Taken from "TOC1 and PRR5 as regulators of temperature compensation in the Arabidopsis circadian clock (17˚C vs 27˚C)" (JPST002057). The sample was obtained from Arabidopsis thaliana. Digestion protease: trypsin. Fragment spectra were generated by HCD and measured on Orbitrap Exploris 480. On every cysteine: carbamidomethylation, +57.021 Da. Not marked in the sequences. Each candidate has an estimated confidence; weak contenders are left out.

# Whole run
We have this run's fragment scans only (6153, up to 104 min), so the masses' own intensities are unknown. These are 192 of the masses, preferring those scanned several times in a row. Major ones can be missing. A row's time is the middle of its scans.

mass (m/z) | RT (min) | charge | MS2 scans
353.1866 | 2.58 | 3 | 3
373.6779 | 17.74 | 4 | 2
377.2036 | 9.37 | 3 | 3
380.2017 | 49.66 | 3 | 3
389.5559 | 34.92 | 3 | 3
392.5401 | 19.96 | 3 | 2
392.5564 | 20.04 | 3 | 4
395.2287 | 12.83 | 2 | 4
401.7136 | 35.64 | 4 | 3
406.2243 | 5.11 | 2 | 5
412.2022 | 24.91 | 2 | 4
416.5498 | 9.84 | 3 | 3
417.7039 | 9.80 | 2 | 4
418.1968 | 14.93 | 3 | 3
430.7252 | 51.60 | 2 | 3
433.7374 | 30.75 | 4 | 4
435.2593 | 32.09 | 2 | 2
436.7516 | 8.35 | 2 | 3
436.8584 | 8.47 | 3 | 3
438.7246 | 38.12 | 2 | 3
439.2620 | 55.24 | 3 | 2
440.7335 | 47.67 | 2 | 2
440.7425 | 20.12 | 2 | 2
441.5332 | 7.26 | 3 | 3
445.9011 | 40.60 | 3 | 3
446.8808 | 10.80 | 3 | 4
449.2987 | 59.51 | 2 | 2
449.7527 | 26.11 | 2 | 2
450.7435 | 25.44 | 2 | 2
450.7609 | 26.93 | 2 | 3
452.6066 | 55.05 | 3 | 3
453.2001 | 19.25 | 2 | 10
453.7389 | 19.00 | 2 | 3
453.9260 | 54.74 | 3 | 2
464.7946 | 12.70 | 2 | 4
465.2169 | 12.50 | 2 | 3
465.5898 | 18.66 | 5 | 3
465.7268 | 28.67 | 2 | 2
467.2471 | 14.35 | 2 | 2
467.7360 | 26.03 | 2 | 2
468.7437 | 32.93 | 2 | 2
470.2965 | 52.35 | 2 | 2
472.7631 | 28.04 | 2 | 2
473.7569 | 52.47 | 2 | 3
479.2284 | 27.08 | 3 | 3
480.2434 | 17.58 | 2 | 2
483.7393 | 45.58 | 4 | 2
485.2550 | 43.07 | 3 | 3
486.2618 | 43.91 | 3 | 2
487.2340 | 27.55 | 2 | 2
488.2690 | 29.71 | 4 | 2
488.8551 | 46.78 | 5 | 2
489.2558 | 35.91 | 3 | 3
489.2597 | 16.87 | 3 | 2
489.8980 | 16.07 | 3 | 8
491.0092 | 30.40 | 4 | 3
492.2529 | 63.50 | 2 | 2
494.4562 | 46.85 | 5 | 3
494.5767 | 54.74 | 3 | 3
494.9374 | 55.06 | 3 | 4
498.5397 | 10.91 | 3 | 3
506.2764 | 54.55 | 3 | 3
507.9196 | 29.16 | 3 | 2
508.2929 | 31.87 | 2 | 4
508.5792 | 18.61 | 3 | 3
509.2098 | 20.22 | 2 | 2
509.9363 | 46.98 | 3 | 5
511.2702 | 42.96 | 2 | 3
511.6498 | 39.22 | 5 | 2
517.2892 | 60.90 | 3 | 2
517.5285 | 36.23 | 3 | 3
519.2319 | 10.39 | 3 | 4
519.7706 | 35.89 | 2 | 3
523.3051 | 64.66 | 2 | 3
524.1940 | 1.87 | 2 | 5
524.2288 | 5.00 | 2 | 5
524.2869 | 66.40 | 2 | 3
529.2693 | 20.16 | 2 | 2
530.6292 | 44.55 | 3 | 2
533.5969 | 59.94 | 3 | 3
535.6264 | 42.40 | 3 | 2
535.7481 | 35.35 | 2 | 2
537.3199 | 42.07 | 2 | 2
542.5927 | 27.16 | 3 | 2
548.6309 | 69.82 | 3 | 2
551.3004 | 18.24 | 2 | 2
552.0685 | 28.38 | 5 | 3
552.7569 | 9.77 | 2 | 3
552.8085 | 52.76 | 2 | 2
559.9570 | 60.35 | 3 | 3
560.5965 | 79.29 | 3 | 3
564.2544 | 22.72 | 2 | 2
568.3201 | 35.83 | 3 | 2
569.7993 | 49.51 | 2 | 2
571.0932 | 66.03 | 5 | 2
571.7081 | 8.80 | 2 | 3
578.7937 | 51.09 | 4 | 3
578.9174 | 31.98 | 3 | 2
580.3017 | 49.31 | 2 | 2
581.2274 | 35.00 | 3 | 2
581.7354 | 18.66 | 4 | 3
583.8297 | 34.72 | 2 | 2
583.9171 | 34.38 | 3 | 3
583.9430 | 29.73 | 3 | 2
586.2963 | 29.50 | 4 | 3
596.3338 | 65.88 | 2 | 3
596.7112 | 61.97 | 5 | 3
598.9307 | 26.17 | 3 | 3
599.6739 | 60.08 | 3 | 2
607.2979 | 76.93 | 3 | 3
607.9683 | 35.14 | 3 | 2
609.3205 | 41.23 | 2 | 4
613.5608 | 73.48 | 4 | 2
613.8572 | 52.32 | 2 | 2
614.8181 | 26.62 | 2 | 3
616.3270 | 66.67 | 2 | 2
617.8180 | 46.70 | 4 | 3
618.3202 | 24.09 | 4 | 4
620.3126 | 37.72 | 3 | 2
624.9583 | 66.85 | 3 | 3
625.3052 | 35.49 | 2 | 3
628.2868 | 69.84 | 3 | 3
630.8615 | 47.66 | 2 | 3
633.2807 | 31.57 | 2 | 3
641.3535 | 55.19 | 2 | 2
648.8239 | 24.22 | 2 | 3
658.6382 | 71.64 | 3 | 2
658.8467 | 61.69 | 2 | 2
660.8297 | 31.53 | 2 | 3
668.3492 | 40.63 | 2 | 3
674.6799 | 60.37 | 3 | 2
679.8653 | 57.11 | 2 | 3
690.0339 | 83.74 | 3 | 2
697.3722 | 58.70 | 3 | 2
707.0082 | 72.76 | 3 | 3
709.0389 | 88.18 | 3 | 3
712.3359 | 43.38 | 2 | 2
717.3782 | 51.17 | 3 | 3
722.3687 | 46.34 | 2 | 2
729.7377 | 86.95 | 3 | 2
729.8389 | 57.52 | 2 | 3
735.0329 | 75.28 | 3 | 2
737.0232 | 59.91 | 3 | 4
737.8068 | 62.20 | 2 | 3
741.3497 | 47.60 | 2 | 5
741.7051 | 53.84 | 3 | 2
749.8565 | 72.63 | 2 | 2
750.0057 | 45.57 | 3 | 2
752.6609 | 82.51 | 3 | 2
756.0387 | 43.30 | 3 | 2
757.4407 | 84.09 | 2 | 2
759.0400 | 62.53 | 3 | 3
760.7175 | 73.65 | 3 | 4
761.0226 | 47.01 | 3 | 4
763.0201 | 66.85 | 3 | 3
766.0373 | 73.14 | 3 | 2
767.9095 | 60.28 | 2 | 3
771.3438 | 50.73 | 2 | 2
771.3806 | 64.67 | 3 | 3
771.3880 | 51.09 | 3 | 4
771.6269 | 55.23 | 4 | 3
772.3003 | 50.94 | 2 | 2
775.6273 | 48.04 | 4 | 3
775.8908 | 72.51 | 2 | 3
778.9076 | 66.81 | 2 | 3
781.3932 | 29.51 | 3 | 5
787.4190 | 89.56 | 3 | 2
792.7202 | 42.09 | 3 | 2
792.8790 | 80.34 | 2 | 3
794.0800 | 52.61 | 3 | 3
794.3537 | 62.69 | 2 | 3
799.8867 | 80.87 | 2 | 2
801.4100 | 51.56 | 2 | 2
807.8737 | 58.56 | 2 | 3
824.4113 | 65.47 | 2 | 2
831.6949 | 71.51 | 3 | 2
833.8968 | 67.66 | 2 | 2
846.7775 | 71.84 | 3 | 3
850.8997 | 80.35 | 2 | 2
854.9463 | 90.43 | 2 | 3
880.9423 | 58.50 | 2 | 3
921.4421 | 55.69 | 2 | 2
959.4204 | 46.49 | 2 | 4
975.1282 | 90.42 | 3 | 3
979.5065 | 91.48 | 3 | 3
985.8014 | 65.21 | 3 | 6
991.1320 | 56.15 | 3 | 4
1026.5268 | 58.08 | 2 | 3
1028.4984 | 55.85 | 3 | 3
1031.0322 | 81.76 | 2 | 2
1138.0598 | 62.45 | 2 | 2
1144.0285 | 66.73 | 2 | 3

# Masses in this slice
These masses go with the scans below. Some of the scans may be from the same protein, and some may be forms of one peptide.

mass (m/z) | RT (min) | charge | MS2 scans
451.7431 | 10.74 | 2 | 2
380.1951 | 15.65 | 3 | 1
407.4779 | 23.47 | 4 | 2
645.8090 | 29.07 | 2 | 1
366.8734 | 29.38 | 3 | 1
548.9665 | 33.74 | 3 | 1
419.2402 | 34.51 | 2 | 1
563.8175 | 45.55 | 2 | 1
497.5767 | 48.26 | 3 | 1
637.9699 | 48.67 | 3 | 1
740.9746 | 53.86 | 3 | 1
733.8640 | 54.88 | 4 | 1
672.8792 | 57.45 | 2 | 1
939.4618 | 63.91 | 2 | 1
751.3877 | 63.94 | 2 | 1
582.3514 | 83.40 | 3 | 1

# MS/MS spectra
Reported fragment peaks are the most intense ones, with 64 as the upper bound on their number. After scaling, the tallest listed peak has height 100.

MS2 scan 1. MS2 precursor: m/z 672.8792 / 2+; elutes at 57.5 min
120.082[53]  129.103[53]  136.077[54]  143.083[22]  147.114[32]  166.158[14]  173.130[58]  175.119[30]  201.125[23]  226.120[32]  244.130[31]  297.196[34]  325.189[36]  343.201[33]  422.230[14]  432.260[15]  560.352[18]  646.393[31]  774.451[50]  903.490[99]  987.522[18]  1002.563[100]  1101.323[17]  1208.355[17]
ID: AATVVEQTIGSIR
Estimated confidence: 99%
Annotated peaks: b2 (143.083); int(TV-CO) (173.130); y1 (175.119); int(TV) (201.125); b3-H2O (226.120); b3 (244.130); b4-H2O (325.189); b4 (343.201); y4 (432.260); y6 (646.393); y7 (774.451); y8 (903.490); y9 (1002.563)

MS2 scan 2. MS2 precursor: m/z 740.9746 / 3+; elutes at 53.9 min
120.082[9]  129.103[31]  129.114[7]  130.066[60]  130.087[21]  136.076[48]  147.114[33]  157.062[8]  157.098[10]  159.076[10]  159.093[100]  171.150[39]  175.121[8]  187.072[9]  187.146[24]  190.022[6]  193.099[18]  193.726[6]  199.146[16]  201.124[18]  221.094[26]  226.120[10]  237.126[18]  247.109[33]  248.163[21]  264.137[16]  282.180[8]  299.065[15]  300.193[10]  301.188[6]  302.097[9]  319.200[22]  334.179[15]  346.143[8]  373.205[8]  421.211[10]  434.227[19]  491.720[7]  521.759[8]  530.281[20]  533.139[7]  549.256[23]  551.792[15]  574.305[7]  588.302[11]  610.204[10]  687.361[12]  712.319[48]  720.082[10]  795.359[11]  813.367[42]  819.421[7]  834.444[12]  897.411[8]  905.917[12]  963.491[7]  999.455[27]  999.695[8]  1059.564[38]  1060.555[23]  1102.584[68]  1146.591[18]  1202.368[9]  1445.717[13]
ID: unassigned

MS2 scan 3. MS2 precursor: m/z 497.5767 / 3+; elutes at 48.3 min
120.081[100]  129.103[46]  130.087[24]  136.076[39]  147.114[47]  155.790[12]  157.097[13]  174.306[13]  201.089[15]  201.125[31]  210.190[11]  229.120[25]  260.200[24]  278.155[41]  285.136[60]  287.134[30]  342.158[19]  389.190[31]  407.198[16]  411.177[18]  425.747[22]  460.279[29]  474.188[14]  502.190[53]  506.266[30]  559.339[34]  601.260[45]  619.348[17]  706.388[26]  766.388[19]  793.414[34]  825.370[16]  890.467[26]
ID: FHGCVPSSLVEMK
Estimated confidence: 99%
Annotated peaks: immonium F (120.081); y1-H2O (129.103); y1-NH3 (130.087); y1 (147.114); int(SL) (201.125); int(VE) (229.120); y2 (278.155); b2 (285.136); b3 (342.158); y3-H2O (389.190); y3 (407.198); b4 (502.190); y4 (506.266); b5 (601.260); y5 (619.348); y6 (706.388); y7 (793.414); y8 (890.467)

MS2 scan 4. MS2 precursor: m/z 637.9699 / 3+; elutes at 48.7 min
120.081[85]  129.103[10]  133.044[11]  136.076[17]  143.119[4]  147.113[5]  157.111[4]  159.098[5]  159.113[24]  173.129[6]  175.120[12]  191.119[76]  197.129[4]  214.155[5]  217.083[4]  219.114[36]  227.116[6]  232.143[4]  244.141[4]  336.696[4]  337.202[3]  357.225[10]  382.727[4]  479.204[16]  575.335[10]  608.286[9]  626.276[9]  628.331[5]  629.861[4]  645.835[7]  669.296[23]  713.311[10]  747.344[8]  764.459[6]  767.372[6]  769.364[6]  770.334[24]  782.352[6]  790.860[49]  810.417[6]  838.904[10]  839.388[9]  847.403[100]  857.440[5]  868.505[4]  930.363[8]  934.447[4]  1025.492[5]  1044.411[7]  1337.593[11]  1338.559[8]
ID: AFLSRPPVNCGSFSCGR
Estimated confidence: 99%
Annotated peaks: immonium F (120.081); immonium C(cam) (133.044); y1-H2O (157.111); y1 (175.120); a2 (191.119); int(PV) (197.129); b2 (219.114); y2 (232.143); int(SR) (244.141); b6^2 (336.696); int(LSR) (357.225); y4 (479.204); b5 (575.335); y5 (626.276); y12^2 (669.296); y6 (713.311); y13^2 (747.344); y7 (770.334); y14-NH3^2 (782.352); y14^2 (790.860); y15-NH3^2 (838.904); y15^2 (847.403); b8 (868.505); y8 (930.363); y9 (1044.411); y12 (1337.593)

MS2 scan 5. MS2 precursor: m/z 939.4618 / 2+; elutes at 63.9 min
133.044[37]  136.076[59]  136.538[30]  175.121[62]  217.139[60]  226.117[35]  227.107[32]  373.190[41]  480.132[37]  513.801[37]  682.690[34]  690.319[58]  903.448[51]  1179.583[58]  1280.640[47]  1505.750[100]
ID: MIQPQTYLNVADNSGAR
Estimated confidence: 90%
Annotated peaks: immonium Y (136.076); y1 (175.121); a2 (217.139); b3 (373.190); y7 (690.319); y9 (903.448); y11 (1179.583); y12 (1280.640); y14 (1505.750)

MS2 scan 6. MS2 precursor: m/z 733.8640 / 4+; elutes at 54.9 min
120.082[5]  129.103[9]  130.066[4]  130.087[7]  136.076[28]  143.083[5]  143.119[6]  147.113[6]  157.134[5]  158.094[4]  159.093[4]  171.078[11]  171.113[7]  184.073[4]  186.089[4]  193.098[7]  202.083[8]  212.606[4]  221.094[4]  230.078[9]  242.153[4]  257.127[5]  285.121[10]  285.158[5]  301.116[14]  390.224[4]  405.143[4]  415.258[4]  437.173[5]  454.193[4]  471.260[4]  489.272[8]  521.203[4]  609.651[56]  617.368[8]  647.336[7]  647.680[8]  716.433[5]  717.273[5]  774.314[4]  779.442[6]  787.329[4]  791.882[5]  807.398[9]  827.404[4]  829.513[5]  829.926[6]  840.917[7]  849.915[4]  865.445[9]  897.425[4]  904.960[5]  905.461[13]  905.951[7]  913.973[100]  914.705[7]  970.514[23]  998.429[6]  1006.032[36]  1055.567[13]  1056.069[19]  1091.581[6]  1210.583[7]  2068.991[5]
ID: GGSTGYDNAVALPAGGRGDEEELVKENVK
Estimated confidence: 90%
Annotated peaks: y1-H2O (129.103); y1-NH3 (130.087); immonium Y (136.076); int(AV-CO) (143.119); y1 (147.113); int(NA-CO) (158.094); int(AV) (171.113); b3-H2O (184.073); int(NA) (186.089); int(GY-CO) (193.098); b3 (202.083); int(GY) (221.094); int(DN) (230.078); int(AVA) (242.153); b4-H2O (285.121); int(NAV) (285.158); int(DNA) (301.116); int(TGYD) (437.173); y4-H2O (471.260); y4 (489.272); y17^3 (609.651); y5 (617.368); y6 (716.433); y7 (829.513); y15^2 (829.926); y16^2 (865.445); y17-H2O^2 (904.960); y17-NH3^2 (905.461); y17^2 (913.973); y18^2 (970.514); y19^2 (1006.032); y20^2 (1055.567); y20^2 iso1 (1056.069)

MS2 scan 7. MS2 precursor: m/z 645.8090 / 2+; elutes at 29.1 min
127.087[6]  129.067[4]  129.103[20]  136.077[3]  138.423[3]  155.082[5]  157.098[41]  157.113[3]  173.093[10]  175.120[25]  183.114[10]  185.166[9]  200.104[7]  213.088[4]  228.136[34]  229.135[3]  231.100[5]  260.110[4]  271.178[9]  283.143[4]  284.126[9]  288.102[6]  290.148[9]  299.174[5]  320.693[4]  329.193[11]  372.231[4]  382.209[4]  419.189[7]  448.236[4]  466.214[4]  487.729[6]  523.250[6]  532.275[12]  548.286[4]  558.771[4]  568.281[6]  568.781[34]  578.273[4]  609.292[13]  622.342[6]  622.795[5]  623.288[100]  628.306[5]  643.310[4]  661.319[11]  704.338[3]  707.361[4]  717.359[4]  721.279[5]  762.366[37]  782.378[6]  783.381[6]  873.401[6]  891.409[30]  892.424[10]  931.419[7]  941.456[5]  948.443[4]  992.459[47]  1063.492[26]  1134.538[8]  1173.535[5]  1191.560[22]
ID: VGAATETELEDR
Estimated confidence: 99%
Annotated peaks: int(GA) (129.067); a2 (129.103); int(AT-H2O) (155.082); b2 (157.098); int(AT) (173.093); y1 (175.120); int(GAA) (200.104); int(TE-H2O) (213.088); b3 (228.136); int(TE) (231.100); a4 (271.178); y2 (290.148); b4 (299.174); b5-H2O (382.209); y3 (419.189); y8-H2O^2 (487.729); y9-H2O^2 (523.250); y4 (532.275); y10-H2O^2 (558.771); y5-H2O (643.310); y5 (661.319); y6 (762.366); y7-H2O (873.401); y7 (891.409); y8 (992.459); y9 (1063.492); y10 (1134.538); y11-H2O (1173.535); y11 (1191.560)

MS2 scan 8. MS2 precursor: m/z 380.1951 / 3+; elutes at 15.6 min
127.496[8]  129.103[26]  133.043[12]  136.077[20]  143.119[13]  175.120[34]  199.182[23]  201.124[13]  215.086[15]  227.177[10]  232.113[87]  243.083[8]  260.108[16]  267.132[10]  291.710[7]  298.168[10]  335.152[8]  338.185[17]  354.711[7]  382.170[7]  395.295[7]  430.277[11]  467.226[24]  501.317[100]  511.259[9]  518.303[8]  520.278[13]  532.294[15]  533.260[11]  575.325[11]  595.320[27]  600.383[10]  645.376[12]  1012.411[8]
ID: VESDIKEYR
Estimated confidence: 99%
Annotated peaks: immonium Y (136.077); y1 (175.120); a2 (201.124); y4^2 (298.168); y2 (338.185); y5^2 (354.711); y3 (467.226); y8-H2O^2 (511.259); y4 (595.320)

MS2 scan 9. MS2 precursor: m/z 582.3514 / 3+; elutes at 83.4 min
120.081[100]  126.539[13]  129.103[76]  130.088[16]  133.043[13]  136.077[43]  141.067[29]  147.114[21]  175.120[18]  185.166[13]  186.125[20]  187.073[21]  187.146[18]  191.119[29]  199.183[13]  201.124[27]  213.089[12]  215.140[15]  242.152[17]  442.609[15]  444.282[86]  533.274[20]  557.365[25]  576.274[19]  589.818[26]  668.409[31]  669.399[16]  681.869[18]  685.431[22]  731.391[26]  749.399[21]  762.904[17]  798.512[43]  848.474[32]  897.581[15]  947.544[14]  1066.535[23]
ID: FAGKFPTVVLQLPSLK
Estimated confidence: 90%
Annotated peaks: immonium F (120.081); y1-H2O (129.103); y1-NH3 (130.088); y1 (147.114); int(GK) (186.125); a2 (191.119); int(TV) (201.124); int(LQ) (242.152); y4 (444.282); y5 (557.365); y6-NH3 (668.409); y6 (685.431); b7-H2O (731.391); b7 (749.399); y7 (798.512); b8 (848.474); y8 (897.581); b9 (947.544)

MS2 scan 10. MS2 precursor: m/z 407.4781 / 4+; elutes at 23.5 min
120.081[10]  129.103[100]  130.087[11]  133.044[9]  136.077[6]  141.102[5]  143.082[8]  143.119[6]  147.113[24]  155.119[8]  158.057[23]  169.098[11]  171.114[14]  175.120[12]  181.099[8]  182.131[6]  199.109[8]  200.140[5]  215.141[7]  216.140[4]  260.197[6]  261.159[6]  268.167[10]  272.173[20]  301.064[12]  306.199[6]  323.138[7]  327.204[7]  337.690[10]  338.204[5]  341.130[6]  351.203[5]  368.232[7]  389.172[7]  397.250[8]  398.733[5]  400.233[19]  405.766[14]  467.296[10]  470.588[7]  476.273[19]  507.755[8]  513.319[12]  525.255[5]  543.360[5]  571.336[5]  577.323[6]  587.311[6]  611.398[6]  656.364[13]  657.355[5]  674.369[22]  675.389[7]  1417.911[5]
ID: KAPAVKPTCPTDTLK
Estimated confidence: 99%
Annotated peaks: y1-H2O (129.103); y1-NH3 (130.087); immonium C(cam) (133.044); y1 (147.113); b2-H2O (182.131); b2 (200.140); y2 (260.197); int(PAV) (268.167); int(KPT) (327.204); y6^2 (337.690); b4-NH3 (351.203); b4 (368.232); b8^2 (397.250); b5 (467.296); y4 (476.273); y9-H2O^2 (507.755); y5 (577.323); y6-H2O (656.364); y6 (674.369)

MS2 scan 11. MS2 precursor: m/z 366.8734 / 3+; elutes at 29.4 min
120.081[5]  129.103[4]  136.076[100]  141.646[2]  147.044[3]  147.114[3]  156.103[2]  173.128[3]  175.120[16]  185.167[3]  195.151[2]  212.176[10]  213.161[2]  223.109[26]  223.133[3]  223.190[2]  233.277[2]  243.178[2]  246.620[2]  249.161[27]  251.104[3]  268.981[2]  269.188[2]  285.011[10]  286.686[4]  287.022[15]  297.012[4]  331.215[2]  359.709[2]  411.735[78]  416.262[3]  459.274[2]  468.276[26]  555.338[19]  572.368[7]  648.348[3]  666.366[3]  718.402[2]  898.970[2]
ID: YISYGALRR
Estimated confidence: 99%
Annotated peaks: immonium Y (136.076); y1 (175.120); int(SY-CO) (223.109); a2 (249.161); int(SY) (251.104); y5^2 (286.686); y6-NH3^2 (359.709); y7^2 (411.735); y8-H2O^2 (459.274); y8^2 (468.276); y5-NH3 (555.338); y5 (572.368); y6-NH3 (718.402)

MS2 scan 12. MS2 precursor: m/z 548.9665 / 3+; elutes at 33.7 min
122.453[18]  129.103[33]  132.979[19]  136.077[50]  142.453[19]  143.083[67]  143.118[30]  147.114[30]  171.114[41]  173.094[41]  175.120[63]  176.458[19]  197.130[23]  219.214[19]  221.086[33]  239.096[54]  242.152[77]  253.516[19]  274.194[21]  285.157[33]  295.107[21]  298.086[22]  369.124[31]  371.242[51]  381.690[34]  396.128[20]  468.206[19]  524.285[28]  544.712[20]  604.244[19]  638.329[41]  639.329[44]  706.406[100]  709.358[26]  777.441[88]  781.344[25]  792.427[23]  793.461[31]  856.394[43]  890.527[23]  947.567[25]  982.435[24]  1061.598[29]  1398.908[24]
ID: AAVAAAENGLAPTHPVR
Estimated confidence: 99%
Annotated peaks: b2 (143.083); y1 (175.120); b3 (242.152); int(NGL) (285.157); y3 (371.242); y6 (706.406); y7 (777.441); y8 (890.527); y10 (1061.598)

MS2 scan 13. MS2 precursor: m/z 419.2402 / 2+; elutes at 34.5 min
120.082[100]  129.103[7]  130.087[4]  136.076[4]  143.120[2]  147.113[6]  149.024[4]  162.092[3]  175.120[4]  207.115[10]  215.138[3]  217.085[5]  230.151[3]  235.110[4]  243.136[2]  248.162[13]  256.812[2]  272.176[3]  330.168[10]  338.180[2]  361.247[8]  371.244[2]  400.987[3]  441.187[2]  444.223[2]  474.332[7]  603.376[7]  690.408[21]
ID: FSEILTK
Estimated confidence: 99%
Annotated peaks: immonium F (120.082); y1-H2O (129.103); y1-NH3 (130.087); y1 (147.113); a2 (207.115); int(LT) (215.138); int(SE) (217.085); y2-H2O (230.151); b2 (235.110); int(EI) (243.136); y2 (248.162); int(SEI) (330.168); y3 (361.247); y4 (474.332); y5 (603.376); y6 (690.408)

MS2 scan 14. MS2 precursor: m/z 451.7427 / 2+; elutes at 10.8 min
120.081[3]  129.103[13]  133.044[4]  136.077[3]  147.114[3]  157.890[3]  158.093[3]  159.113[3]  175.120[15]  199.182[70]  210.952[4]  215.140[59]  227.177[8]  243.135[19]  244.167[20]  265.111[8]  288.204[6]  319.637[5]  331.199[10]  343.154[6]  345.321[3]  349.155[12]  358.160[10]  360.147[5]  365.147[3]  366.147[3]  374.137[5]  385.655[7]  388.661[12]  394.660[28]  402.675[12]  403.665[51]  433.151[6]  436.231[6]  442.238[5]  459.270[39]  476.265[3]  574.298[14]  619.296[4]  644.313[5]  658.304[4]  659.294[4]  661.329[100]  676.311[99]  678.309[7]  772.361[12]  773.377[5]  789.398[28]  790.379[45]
ID: IIGCQSPK
Estimated confidence: 99%
Annotated peaks: y1-H2O (129.103); immonium C(cam) (133.044); y1 (147.114); a2 (199.182); b2 (227.177); y2 (244.167); y3 (331.199); int(GCQS) (433.151); y4-NH3 (442.238); y5 (619.296); y6-H2O (658.304); y6-NH3 (659.294); y6 (676.311); y7 (789.398)

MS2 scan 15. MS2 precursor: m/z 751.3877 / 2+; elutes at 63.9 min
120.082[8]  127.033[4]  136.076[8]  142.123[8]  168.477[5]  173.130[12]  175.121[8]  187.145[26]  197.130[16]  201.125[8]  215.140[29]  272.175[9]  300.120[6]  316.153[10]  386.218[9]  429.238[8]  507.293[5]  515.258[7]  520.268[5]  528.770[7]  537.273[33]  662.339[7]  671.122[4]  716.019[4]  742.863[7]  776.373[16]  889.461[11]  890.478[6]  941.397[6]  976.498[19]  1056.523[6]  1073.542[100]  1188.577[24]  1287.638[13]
ID: ITVDPSLNFENPR
Estimated confidence: 99%
Annotated peaks: immonium F (120.082); int(TV-CO) (173.130); y1 (175.121); a2 (187.145); b2-H2O (197.130); int(TV) (201.125); b2 (215.140); y2 (272.175); int(DPS) (300.120); int(TVD) (316.153); y3 (386.218); b4 (429.238); y4 (515.258); y9-NH3^2 (528.770); y9^2 (537.273); y5 (662.339); y6 (776.373); y7 (889.461); y8 (976.498); y9-NH3 (1056.523); y9 (1073.542); y10 (1188.577); y11 (1287.638)

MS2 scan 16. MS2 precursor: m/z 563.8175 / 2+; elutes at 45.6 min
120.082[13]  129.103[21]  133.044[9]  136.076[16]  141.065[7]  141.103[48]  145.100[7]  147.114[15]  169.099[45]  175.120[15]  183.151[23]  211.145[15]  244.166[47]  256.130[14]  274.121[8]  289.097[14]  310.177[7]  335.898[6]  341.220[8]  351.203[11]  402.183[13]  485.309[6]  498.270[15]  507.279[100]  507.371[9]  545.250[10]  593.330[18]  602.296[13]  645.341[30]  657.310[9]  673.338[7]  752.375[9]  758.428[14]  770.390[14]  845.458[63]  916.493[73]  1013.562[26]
ID: IPASICQLPK
Estimated confidence: 99%
Annotated peaks: y1-H2O (129.103); immonium C(cam) (133.044); int(PA-CO) (141.103); y1 (147.114); int(PA) (169.099); a2 (183.151); b2 (211.145); y2 (244.166); int(PAS) (256.130); int(IC) (274.121); int(CQ) (289.097); b4-H2O (351.203); int(ICQ) (402.183); y4 (485.309); y9-H2O^2 (498.270); y9^2 (507.279); y5 (645.341); int(PASICQ) (657.310); b7-H2O (752.375); y6 (758.428); b7 (770.390); y7 (845.458); y8 (916.493)

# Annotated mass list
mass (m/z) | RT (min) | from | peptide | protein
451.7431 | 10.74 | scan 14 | IIGCQSPK | Peptidase A1 domain-containing protein (A0A178VK55)
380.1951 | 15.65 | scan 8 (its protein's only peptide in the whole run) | VESDIKEYR | At1g18720/F6A14_17 (Q9M9U3) (rests on one peptide)
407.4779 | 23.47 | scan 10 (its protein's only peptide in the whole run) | KAPAVKPTCPTDTLK | At2g45180 (Q42044) (rests on one peptide)
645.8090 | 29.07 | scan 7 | VGAATETELEDR | CPN60A1
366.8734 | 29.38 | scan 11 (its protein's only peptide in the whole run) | YISYGALRR | RALF23 (or a close relative) (rests on one peptide)
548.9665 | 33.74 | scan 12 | AAVAAAENGLAPTHPVR | GRF10
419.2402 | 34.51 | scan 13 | FSEILTK | A1
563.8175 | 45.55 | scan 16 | IPASICQLPK | LRX3 (or a close relative)
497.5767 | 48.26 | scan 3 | FHGCVPSSLVEMK | LRX3
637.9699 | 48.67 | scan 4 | AFLSRPPVNCGSFSCGR | LRX3
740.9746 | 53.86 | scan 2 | not assigned | -
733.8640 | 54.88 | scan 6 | GGSTGYDNAVALPAGGRGDEEELVKENVK | PSBO1
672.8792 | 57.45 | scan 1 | AATVVEQTIGSIR | ABCB4 (or a close relative)
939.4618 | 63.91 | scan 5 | MIQPQTYLNVADNSGAR | rpl14
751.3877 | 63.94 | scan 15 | ITVDPSLNFENPR | LRX3
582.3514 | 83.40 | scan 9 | FAGKFPTVVLQLPSLK | LRX3

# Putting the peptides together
- Scans 3, 4, 9, 15 and 16: 5 peptides of Leucine-rich repeat extensin-like protein 3 (LRX3, Q9T0K5). These scans cover residues 53-65, 174-189, 244-256, 320-329 and 374-390 of its 760 residues. 1 of the peptides could also come from a close relative.